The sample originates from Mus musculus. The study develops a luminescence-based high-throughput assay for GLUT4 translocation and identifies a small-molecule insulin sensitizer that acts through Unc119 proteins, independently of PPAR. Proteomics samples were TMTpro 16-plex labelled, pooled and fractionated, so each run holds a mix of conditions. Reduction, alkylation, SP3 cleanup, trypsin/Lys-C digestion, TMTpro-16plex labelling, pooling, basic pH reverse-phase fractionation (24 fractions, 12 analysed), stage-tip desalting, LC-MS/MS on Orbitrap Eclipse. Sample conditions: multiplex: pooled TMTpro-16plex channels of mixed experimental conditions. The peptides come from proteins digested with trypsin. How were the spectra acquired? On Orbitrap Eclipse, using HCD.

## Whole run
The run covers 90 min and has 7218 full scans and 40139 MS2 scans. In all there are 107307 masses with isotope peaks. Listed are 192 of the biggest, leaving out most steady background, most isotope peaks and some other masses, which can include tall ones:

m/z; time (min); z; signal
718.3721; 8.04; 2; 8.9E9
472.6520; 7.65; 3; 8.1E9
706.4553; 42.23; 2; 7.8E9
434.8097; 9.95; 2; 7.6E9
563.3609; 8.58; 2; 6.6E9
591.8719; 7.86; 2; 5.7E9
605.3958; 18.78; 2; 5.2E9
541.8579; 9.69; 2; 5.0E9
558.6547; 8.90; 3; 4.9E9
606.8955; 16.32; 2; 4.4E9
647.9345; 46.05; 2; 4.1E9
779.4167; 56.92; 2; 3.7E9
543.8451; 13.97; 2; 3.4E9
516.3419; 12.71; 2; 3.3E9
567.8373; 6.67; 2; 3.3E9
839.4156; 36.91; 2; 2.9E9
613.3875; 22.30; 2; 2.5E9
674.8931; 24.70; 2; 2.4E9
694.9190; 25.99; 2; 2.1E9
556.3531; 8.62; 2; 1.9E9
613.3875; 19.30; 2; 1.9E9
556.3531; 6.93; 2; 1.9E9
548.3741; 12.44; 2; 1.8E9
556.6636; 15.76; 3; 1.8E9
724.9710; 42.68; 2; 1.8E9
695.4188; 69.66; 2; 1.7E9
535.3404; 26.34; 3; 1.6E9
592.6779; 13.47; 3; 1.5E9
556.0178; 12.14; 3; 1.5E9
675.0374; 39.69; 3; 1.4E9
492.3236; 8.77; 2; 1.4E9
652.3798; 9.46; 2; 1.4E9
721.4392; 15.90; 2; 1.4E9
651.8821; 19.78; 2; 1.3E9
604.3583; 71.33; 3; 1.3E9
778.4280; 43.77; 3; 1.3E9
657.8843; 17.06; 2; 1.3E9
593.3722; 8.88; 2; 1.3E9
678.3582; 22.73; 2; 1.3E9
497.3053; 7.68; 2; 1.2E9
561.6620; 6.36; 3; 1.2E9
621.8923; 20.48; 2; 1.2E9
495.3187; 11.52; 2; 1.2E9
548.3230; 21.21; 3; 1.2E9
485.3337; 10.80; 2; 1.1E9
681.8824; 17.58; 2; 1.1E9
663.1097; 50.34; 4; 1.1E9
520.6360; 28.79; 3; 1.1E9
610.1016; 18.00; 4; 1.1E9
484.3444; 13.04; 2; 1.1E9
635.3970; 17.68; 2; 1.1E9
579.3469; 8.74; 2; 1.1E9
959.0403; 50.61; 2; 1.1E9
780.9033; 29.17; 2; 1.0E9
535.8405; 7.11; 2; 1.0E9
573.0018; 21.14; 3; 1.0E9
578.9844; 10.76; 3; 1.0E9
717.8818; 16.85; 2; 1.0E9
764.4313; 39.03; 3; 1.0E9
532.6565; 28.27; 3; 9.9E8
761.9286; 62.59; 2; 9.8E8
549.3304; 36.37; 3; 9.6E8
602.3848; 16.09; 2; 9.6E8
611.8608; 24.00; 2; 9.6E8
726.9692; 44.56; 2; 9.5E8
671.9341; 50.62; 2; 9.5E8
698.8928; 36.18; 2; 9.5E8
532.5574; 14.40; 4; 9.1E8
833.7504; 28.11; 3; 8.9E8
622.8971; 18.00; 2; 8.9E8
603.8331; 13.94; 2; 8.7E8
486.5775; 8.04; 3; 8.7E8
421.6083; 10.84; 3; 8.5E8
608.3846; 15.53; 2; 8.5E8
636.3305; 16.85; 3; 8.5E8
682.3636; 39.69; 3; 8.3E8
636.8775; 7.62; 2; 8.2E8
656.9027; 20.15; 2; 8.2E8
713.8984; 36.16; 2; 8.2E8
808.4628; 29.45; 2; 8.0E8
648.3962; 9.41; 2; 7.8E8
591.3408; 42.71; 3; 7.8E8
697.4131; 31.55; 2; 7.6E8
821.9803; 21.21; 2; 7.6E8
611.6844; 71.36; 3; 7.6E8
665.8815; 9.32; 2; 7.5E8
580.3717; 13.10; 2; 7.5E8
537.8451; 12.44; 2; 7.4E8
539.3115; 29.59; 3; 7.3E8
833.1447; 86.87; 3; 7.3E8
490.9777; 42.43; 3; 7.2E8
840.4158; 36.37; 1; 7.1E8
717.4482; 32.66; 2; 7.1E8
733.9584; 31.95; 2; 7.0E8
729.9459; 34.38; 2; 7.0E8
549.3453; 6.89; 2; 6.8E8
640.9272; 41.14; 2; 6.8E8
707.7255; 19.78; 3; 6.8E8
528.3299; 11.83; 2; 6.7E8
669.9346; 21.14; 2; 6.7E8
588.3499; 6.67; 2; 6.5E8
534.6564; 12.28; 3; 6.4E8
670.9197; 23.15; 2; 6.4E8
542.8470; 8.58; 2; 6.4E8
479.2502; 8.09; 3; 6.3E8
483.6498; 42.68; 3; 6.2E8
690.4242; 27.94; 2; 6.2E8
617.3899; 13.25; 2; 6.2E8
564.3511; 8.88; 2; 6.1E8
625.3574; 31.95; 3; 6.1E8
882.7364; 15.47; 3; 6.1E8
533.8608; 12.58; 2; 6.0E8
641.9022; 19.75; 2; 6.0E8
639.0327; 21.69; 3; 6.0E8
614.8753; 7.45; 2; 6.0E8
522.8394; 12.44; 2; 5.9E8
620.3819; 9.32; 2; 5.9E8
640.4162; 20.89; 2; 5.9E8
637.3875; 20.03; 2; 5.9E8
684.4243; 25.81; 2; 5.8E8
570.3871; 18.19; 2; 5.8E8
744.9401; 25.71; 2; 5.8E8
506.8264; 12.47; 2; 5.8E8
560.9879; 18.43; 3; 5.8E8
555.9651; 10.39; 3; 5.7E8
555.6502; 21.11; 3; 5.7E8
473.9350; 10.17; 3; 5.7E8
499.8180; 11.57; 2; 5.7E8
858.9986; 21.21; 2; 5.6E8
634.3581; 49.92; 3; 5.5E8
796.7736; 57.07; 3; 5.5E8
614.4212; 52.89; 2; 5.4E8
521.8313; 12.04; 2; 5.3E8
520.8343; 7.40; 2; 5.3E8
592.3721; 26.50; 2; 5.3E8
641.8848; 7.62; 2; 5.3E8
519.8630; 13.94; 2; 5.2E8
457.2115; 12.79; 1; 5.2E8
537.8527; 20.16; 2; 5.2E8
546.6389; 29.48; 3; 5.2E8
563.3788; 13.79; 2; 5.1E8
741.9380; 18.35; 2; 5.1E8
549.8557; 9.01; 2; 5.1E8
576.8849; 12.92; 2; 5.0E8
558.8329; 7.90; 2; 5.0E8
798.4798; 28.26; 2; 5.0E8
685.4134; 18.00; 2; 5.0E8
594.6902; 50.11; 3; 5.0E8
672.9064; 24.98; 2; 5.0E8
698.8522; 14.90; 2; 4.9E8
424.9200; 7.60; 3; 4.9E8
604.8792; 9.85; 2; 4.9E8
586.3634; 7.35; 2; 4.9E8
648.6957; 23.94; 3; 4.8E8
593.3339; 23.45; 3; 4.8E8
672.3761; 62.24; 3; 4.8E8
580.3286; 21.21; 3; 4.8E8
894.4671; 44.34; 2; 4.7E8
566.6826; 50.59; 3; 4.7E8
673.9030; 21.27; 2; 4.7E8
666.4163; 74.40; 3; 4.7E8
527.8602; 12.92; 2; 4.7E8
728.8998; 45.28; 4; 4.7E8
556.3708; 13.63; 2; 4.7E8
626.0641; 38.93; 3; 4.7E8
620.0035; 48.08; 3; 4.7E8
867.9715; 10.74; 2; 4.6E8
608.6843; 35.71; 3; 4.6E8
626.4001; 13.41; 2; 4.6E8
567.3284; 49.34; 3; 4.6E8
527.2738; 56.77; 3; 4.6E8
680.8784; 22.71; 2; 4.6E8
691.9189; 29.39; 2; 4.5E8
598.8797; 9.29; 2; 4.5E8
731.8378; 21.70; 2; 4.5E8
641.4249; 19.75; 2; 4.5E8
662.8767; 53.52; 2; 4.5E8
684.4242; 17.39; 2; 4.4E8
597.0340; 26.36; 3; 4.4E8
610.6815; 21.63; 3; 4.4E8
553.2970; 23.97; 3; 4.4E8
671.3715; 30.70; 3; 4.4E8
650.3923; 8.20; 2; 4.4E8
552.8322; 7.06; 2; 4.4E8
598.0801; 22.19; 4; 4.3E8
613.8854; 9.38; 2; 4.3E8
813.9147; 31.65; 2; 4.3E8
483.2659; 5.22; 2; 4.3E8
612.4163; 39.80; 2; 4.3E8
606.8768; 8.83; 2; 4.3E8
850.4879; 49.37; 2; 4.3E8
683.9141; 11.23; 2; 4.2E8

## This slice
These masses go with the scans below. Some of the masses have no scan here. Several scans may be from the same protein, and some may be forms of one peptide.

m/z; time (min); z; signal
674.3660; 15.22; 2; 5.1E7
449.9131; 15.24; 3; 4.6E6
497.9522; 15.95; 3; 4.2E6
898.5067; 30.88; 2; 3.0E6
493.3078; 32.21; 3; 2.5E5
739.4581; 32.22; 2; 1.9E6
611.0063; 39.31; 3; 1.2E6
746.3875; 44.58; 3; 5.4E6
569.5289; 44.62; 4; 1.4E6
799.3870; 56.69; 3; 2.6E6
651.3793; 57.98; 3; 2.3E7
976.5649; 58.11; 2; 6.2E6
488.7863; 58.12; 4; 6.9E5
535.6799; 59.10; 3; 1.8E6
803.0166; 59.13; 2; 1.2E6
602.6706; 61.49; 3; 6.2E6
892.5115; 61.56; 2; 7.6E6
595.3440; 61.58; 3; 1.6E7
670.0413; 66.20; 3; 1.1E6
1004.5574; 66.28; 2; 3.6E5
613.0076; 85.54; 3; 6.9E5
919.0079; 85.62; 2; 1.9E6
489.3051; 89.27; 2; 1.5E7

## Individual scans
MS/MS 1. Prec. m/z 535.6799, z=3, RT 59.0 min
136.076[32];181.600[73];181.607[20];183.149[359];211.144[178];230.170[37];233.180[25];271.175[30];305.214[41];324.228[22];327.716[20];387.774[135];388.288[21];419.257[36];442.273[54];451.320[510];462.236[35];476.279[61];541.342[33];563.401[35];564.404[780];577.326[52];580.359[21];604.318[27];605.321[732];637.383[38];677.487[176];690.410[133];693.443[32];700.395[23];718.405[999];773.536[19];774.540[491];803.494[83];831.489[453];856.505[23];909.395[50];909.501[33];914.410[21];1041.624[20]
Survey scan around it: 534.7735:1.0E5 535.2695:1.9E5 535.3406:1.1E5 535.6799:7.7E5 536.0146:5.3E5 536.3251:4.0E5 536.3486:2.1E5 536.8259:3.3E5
Peak identities:
451.320 y1 +K(tmtpro)
564.404 y2 +L
677.487 y3 +I
774.540 y4 +P
387.774 y4++
419.257 b1 +(tmtpro)-N
476.279 b2 +G
605.321 b3 +E
718.405 b4 +L
831.489 b5 +L
1041.624 b7 +PI
700.395 b4-H2O
577.326 a3
690.410 a4
803.494 a5
183.149 internal LP-CO
211.144 internal LP
324.228 internal LLP
305.214 tag ion
ID: (tmtpro)-NGELLPILK(tmtpro)
Confidence in the match: 99%
From: Glutaredoxin-3 (Glrx3, Q9CQM9)

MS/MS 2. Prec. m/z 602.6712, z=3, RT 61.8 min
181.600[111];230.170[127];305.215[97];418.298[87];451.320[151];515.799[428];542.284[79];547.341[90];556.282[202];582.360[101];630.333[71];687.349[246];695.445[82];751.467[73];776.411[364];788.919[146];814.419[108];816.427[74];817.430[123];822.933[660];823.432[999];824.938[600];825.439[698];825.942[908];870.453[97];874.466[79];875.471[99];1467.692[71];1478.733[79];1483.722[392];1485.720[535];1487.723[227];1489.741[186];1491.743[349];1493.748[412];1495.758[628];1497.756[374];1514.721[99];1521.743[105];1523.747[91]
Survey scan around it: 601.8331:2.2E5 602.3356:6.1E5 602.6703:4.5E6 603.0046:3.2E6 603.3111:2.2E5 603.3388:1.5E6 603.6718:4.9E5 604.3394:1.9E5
Peak identities:
451.320 y1 +K(tmtpro)
582.360 y2 +M
695.445 y3 +I
515.799 y6++ +IAE(na)
630.333 y8++ +ND
418.298 b1 +(tmtpro)-L
547.341 b2 +E
776.411 b4 +ND
305.215 tag ion
ID: (tmtpro)-LENDIAEIMK(tmtpro) and a sodium ion in place of a proton (+21.982 Da), position not fixed by the fragments
Confidence in the match: 40%
From: CAP-Gly domain-containing linker protein 1 (Clip1, Q922J3), if the peptide is right

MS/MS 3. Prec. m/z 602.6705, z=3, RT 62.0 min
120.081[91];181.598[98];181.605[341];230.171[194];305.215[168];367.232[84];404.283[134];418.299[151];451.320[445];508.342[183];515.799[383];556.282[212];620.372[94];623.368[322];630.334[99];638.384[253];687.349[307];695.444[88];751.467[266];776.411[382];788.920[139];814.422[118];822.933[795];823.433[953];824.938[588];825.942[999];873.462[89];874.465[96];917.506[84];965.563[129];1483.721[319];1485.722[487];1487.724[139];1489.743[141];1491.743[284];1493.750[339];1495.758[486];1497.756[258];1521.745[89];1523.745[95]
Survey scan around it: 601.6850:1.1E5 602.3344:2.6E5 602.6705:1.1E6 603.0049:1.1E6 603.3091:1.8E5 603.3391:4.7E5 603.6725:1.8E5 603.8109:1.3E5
Peak identities:
451.320 y1 +K(tmtpro)
695.444 y3 +IM
917.506 y5 +AE(na)
515.799 y6++ +I
630.334 y8++ +ND
418.299 b1 +(tmtpro)-L
776.411 b4 +END
305.215 tag ion
ID: (tmtpro)-LENDIAEIMK(tmtpro) and a sodium ion in place of a proton (+21.982 Da), position not fixed by the fragments
Confidence in the match: 40%
From: CAP-Gly domain-containing linker protein 1 (Clip1, Q922J3), if the peptide is right

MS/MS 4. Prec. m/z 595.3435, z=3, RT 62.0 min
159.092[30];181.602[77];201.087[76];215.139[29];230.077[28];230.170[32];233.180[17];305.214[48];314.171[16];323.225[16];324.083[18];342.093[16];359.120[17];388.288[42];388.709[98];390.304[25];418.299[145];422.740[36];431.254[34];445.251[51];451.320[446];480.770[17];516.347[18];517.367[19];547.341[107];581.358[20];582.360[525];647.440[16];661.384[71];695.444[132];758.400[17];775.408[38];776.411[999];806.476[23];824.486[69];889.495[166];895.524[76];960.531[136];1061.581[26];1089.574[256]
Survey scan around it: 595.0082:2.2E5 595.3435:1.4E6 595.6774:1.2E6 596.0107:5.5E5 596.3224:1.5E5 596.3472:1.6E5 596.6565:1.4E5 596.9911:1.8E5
Peak identities:
451.320 y1 +K(tmtpro)
582.360 y2 +M
695.444 y3 +I
824.486 y4 +E
895.524 y5 +A
418.299 b1 +(tmtpro)-L
547.341 b2 +E
661.384 b3 +N
776.411 b4 +D
889.495 b5 +I
960.531 b6 +A
1089.574 b7 +E
806.476 y4-H2O
758.400 b4-H2O
390.304 a1
1061.581 a7
201.087 internal AE
230.077 internal ND
314.171 internal IAE
359.120 internal END
305.214 tag ion
ID: (tmtpro)-LENDIAEIMK(tmtpro)
Confidence in the match: 99%
From: CAP-Gly domain-containing linker protein 1 (Clip1, Q922J3)

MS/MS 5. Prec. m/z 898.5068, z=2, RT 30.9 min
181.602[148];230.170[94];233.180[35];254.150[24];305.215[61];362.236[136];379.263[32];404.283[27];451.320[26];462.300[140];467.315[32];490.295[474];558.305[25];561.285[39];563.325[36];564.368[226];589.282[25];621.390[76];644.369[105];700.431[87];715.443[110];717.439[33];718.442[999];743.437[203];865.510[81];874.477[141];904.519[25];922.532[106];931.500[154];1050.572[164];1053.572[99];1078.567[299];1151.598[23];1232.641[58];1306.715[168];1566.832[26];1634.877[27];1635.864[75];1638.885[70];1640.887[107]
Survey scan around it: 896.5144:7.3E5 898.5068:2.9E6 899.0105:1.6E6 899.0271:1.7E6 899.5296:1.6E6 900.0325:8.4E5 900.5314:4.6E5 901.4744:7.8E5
Peak identities:
451.320 y1 +K(tmtpro)
564.368 y2 +P(ox)
621.390 y3 +G
718.442 y4 +P
865.510 y5 +F
922.532 y6 +G
1053.572 y7 +M
1306.715 y10 +PGV
362.236 b1 +(tmtpro)-G
490.295 b2 +Q
644.369 b4 +PG
743.437 b5 +V
874.477 b6 +M
931.500 b7 +G
1078.567 b8 +F
1232.641 b10 +PG
700.431 y4-H2O
462.300 a2
715.443 a5
1050.572 a8
254.150 internal PGV
589.282 internal PGVMGF
305.215 tag ion
ID: (tmtpro)-GQPGVMGFPGP(ox)K(tmtpro)
Confidence in the match: 98%
From: Collagen alpha-1(III) chain (Col3a1, P08121) (or a close relative)

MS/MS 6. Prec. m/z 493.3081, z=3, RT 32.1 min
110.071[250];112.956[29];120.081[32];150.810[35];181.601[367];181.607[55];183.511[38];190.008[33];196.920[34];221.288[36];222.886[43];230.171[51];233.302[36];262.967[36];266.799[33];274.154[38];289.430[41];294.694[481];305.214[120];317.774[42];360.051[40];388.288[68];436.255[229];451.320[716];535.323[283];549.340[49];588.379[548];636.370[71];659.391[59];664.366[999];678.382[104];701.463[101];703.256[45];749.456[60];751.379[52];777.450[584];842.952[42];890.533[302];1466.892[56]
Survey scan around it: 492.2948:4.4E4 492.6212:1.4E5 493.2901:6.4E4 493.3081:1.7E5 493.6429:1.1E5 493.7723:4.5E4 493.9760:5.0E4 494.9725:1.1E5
Peak identities:
451.320 y1 +K(tmtpro)
588.379 y2 +H
294.694 y2++
701.463 y3 +L
436.255 b1 +(tmtpro)-M
535.323 b2 +V
664.366 b3 +E
777.450 b4 +I
890.533 b5 +L
636.370 a3
749.456 a4
110.071 immonium H
305.214 tag ion
ID: (tmtpro)-MVEILHK(tmtpro)
Confidence in the match: 99%
From: Glutaredoxin-3 (Glrx3, Q9CQM9)

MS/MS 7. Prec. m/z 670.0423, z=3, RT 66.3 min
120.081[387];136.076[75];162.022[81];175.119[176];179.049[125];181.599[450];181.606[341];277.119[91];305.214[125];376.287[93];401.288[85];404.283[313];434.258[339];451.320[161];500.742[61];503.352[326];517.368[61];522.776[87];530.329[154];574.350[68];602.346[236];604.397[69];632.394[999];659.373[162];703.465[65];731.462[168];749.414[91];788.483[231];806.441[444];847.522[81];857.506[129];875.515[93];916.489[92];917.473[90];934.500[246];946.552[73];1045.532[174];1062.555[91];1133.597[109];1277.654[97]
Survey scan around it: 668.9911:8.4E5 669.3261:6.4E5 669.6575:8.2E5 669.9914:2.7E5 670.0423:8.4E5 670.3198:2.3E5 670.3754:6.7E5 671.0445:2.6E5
Peak identities:
175.119 y1 +R
401.288 y3 +LL
530.329 y4 +E
659.373 y5 +E
806.441 y6 +F
934.500 y7 +Q
1062.555 y8 +Q
1133.597 y9 +A
1277.654 y11 +GS
404.283 b1 +(tmtpro)-V
503.352 b2 +V
632.394 b3 +E
731.462 b4 +V
788.483 b5 +G
875.515 b6 +S
946.552 b7 +A
916.489 y7-H2O
917.473 y7-NH3
1045.532 y8-NH3
522.776 y8-H2O++
857.506 b6-H2O
376.287 a1
604.397 a3
703.465 a4
847.522 a6
277.119 internal FE
120.081 immonium F
305.214 tag ion
ID: (tmtpro)-VVEVGSAQQFEELLR
Confidence in the match: 99%
From: Glutaredoxin-3 (Glrx3, Q9CQM9)

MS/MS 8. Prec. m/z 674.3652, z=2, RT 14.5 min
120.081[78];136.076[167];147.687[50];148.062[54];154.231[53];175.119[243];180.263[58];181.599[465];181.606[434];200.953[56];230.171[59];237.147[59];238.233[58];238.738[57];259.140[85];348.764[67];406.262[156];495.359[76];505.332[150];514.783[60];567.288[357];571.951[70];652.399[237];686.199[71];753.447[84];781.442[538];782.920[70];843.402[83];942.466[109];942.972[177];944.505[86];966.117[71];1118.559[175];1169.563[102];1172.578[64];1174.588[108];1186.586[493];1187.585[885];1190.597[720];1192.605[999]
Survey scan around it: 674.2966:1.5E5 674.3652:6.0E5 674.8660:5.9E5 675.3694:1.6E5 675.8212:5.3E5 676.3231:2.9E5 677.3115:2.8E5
Peak identities:
175.119 y1 +R
567.288 y4 +YQT
843.402 y6 +FE
942.466 y7 +V
406.262 b1 +(tmtpro)-T
505.332 b2 +V
652.399 b3 +F
781.442 b4 +E
944.505 b5 +Y
259.140 y2-NH3
753.447 a4
120.081 immonium F
136.076 immonium Y
ID: (tmtpro)-TVFEYQTR
Confidence in the match: 99%
From: Collagen alpha-1(III) chain (Col3a1, P08121)

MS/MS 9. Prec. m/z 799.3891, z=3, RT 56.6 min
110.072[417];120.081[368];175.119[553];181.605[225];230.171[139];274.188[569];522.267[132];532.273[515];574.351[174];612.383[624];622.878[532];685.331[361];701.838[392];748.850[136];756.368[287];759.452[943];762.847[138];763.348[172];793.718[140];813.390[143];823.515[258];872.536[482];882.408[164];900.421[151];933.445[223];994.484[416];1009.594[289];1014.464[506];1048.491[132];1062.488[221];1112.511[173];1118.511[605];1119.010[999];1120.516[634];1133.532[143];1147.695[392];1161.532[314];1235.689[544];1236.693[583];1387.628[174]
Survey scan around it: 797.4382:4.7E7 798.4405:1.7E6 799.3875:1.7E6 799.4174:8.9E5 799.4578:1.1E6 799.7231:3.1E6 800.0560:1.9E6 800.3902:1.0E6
Peak identities:
175.119 y1 +R
274.188 y2 +V
532.273 y4 +EE
994.484 y8
701.838 b9++
793.718 prec-NH3+++
110.072 immonium H
120.081 immonium F
ID: (tmtpro)-HNIQFSSFDIFSDEEVR plus a sodium ion in place of a proton (+21.982 Da), site not determined
Confidence in the match: 40%
From: Glutaredoxin-3 (Glrx3, Q9CQM9), if the peptide is right

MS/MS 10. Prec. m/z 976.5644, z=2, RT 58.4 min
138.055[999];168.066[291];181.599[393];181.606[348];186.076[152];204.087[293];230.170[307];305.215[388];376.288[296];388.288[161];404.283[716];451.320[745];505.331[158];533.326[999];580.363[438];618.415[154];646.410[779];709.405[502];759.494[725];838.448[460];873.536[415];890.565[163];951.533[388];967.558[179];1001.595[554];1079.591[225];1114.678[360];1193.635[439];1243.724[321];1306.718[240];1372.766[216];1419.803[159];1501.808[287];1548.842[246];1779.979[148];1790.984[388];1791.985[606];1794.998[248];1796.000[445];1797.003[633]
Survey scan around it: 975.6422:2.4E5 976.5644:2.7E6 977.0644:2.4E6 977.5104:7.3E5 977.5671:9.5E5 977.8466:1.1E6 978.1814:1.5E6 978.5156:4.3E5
Peak identities:
451.320 y1 +K(tmtpro)
580.363 y2 +E
709.405 y3 +E
838.448 y4 +E
951.533 y5 +L
1079.591 y6 +Q
1193.635 y7 +N
1306.718 y8 +L
1419.803 y9 +L
1548.842 y10 +E
404.283 b1 +(tmtpro)-V
533.326 b2 +E
646.410 b3 +L
759.494 b4 +L
873.536 b5 +N
1001.595 b6 +Q
1114.678 b7 +L
1243.724 b8 +E
1372.766 b9 +E
1501.808 b10 +E
376.288 a1
505.331 a2
618.415 a3
967.558 prec-H2O++
305.215 tag ion
ID: (tmtpro)-VELLNQLEEEK(tmtpro)
Confidence in the match: 99%
From: CAP-Gly domain-containing linker protein 1 (Clip1, Q922J3)

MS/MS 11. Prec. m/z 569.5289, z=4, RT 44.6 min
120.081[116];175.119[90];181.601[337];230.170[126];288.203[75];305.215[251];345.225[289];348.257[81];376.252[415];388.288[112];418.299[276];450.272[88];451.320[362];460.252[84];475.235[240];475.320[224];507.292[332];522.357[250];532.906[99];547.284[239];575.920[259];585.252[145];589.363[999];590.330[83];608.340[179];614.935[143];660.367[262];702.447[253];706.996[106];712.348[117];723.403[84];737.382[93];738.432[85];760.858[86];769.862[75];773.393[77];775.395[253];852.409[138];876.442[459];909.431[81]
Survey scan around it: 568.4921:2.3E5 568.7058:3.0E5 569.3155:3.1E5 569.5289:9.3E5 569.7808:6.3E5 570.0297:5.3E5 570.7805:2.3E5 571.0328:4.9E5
Peak identities:
451.320 y1 +K(tmtpro)
522.357 y2 +A
712.348 y10++
769.862 y11++ +D
376.252 b1 +(tmtpro)-A
507.292 b2 +M
608.340 b3 +T
737.382 b4 +E
852.409 b5 +D
909.431 b6 +G
760.858 y11-H2O++
590.330 b3-H2O
348.257 a1
120.081 immonium F
305.215 tag ion
ID: (tmtpro)-AMTEDGFLAVC(cam)SEAK(tmtpro) with a calcium ion in place of two protons (+37.947 Da) (unlocalised)
Confidence in the match: 90%
From: Asparagine synthetase [glutamine-hydrolyzing] (Asns, Q61024)

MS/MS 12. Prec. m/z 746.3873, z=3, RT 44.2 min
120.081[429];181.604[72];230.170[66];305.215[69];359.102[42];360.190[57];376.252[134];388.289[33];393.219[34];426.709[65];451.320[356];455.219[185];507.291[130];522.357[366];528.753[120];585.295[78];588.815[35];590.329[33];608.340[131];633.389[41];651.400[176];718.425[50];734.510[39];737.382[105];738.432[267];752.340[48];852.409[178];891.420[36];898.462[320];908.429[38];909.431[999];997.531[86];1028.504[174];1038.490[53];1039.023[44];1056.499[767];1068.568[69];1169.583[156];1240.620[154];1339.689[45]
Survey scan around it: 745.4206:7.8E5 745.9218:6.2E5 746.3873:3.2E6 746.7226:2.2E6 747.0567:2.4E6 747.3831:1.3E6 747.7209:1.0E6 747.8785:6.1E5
Relative to scan 11, this peptide measures about 37.95 Da lighter. Shared peaks include that scan's b1, b2, b3, b4, b5, b6, y1 and y2.
Peak identities:
451.320 y1 +K(tmtpro)
522.357 y2 +A
651.400 y3 +E
738.432 y4 +S
898.462 y5 +C(cam)
997.531 y6 +V
1068.568 y7 +A
376.252 b1 +(tmtpro)-A
507.291 b2 +M
608.340 b3 +T
737.382 b4 +E
852.409 b5 +D
909.431 b6 +G
1056.499 b7 +F
1169.583 b8 +L
1240.620 b9 +A
1339.689 b10 +V
633.389 y3-H2O
590.329 b3-H2O
891.420 b6-H2O
1038.490 b7-H2O
1028.504 a7
120.081 immonium F
305.215 tag ion
ID: (tmtpro)-AMTEDGFLAVC(cam)SEAK(tmtpro)
Confidence in the match: 99%
From: Asparagine synthetase [glutamine-hydrolyzing] (Asns, Q61024)

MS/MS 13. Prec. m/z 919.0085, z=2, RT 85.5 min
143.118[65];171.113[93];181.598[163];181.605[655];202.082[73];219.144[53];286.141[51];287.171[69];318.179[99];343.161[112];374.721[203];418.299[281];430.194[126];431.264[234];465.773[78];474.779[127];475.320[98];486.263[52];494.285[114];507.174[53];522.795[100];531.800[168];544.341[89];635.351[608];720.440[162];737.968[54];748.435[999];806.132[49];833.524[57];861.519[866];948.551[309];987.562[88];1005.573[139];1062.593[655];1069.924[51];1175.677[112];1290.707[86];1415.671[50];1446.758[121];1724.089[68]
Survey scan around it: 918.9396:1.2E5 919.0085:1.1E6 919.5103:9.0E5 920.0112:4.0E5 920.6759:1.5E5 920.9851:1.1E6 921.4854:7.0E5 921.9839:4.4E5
Peak identities:
418.299 b1 +(tmtpro)-I
475.320 b2 +G
635.351 b3 +C(cam)
748.435 b4 +L
861.519 b5 +L
948.551 b6 +S
1005.573 b7 +G
1062.593 b8 +G
1175.677 b9 +L
1290.707 b10 +D
987.562 b7-H2O
1446.758 b12-H2O
720.440 a4
833.524 a5
143.118 internal GL-CO
171.113 internal GL
202.082 internal SGG
286.141 internal GLD
343.161 internal GGLD
ID: (tmtpro)-IGC(cam)LLSGGLDSSLVAA
Confidence in the match: 99%
From: Asparagine synthetase [glutamine-hydrolyzing] (Asns, Q61024)

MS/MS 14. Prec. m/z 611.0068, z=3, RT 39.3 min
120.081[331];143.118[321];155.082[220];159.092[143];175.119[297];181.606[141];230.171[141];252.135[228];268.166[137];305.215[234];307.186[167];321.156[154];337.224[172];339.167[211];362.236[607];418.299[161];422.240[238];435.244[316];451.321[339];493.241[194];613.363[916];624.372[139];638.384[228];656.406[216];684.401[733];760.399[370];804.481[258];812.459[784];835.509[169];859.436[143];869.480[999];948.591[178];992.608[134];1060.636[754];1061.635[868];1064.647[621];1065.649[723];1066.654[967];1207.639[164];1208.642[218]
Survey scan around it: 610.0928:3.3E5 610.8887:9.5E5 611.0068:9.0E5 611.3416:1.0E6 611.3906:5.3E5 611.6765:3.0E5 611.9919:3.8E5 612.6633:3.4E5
Peak identities:
624.372 y7
362.236 b1 +(tmtpro)-G
613.363 b4 +PPG
684.401 b5 +A
812.459 b6 +Q
869.480 b7 +G
1207.639 b11
656.406 a5
252.135 internal PPG
268.166 internal GPL
339.167 internal PPGS
422.240 internal PGPLG
493.241 internal PPGSPG
305.215 tag ion
1208.642 b11 13C
ID: (tmtpro)-GPPGAQGPPGSPGPLGIA
Confidence in the match: 90%
From: Collagen alpha-1(III) chain (Col3a1, P08121)

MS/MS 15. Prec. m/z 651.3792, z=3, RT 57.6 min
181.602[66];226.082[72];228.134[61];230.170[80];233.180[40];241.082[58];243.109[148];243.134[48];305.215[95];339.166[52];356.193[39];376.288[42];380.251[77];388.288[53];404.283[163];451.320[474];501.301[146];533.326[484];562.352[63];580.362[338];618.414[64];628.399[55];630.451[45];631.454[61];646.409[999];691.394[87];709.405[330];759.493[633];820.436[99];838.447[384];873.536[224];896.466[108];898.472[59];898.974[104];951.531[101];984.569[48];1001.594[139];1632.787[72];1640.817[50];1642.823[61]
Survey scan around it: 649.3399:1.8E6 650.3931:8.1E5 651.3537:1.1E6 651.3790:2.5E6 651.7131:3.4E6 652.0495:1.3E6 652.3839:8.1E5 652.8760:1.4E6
Same neutral mass as scan 10, in a different charge state. Shared peaks include that scan's b4, b5, b6, y1, y2, y3, y4 and y5.
Peak identities:
451.320 y1 +K(tmtpro)
580.362 y2 +E
709.405 y3 +E
838.447 y4 +E
951.531 y5 +L
404.283 b1 +(tmtpro)-V
533.326 b2 +E
646.409 b3 +L
759.493 b4 +L
873.536 b5 +N
1001.594 b6 +Q
562.352 y2-H2O
691.394 y3-H2O
820.436 y4-H2O
628.399 b3-H2O
984.569 b6-NH3
376.288 a1
618.414 a3
228.134 internal LN
243.109 internal NQ
243.134 internal EL
356.193 internal LNQ
305.215 tag ion
ID: (tmtpro)-VELLNQLEEEK(tmtpro)
Confidence in the match: 99%
From: CAP-Gly domain-containing linker protein 1 (Clip1, Q922J3)

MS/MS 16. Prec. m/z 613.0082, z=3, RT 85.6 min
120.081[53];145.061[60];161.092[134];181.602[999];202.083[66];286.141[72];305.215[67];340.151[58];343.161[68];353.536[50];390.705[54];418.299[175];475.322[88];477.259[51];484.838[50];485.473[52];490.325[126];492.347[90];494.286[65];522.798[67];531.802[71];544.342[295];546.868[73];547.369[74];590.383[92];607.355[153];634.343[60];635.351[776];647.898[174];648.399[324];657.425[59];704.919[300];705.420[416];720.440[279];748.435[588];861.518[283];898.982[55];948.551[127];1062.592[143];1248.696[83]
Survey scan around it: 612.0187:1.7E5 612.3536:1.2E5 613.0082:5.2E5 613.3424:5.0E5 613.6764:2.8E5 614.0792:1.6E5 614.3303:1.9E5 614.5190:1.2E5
The same neutral mass as scan 13, at another charge and at about the same time. Recurring here: scan 13's b1, b2, b3, b4, b5, b6 and b8.
Peak identities:
161.092 y2 +AA
418.299 b1 +(tmtpro)-I
475.322 b2 +G
635.351 b3 +C(cam)
748.435 b4 +L
861.518 b5 +L
948.551 b6 +S
1062.592 b8 +GG
607.355 a3
720.440 a4
202.083 internal SGG
286.141 internal GLD
343.161 internal GGLD
305.215 tag ion
ID: (tmtpro)-IGC(cam)LLSGGLDSSLVAA
Confidence in the match: 99%
From: Asparagine synthetase [glutamine-hydrolyzing] (Asns, Q61024)

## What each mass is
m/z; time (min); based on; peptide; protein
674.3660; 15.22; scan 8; (tmtpro)-TVFEYQTR; Col3a1
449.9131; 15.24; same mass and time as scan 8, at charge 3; (tmtpro)-TVFEYQTR; Col3a1
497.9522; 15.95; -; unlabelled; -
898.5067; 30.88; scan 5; (tmtpro)-GQPGVMGFPGP(ox)K(tmtpro); Col3a1 (or a close relative)
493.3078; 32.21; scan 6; (tmtpro)-MVEILHK(tmtpro); Glrx3
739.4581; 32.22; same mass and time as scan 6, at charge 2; (tmtpro)-MVEILHK(tmtpro); Glrx3
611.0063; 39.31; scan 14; (tmtpro)-GPPGAQGPPGSPGPLGIA; Col3a1
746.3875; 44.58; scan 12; (tmtpro)-AMTEDGFLAVC(cam)SEAK(tmtpro); Asns
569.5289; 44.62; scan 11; (tmtpro)-AMTEDGFLAVC(cam)SEAK(tmtpro) with a calcium ion in place of two protons (+37.947 Da); the site is not settled; Asns
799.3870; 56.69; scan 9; (tmtpro)-HNIQFSSFDIFSDEEVR with a sodium ion in place of a proton (+21.982 Da) (unlocalised) (only a guess); Glrx3, if the peptide is right
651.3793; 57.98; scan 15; (tmtpro)-VELLNQLEEEK(tmtpro); Clip1
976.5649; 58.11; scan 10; (tmtpro)-VELLNQLEEEK(tmtpro); Clip1
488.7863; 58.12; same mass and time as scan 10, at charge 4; (tmtpro)-VELLNQLEEEK(tmtpro); Clip1
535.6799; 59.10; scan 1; (tmtpro)-NGELLPILK(tmtpro); Glrx3
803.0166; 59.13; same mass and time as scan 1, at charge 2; (tmtpro)-NGELLPILK(tmtpro); Glrx3
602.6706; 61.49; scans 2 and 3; (tmtpro)-LENDIAEIMK(tmtpro) with a sodium ion in place of a proton (+21.982 Da); the site is not settled (only a guess); Clip1, if the peptide is right
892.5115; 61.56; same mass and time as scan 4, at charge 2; (tmtpro)-LENDIAEIMK(tmtpro); Clip1
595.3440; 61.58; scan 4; (tmtpro)-LENDIAEIMK(tmtpro); Clip1
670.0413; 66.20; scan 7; (tmtpro)-VVEVGSAQQFEELLR; Glrx3
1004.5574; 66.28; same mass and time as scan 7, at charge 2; (tmtpro)-VVEVGSAQQFEELLR; Glrx3
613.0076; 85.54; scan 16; (tmtpro)-IGC(cam)LLSGGLDSSLVAA; Asns
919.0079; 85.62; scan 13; (tmtpro)-IGC(cam)LLSGGLDSSLVAA; Asns
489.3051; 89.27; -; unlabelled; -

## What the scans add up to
- Scans 1, 6 and 7: 3 peptides of Glutaredoxin-3 (Glrx3, Q9CQM9). These scans cover residues 15-29, 167-173 and 326-334 of its 337 residues. Scan 9 may belong here too.
- Scans 4, 10 and 15: 2 peptides of CAP-Gly domain-containing linker protein 1 (Clip1, Q922J3). These scans cover residues 424-434 and 879-888 of its 1391 residues. Scans 2 and 3 may belong here too.
- Scans 5, 8 and 14: 3 peptides of Collagen alpha-1(III) chain (Col3a1, P08121). These scans cover residues 572-583, 932-949 and 1425-1432 of its 1464 residues. 1 of the peptides could also come from a close relative.
- Scans 11, 12, 13 and 16: 2 peptides of Asparagine synthetase [glutamine-hydrolyzing] (Asns, Q61024). These scans cover residues 148-162 and 253-268 of its 561 residues.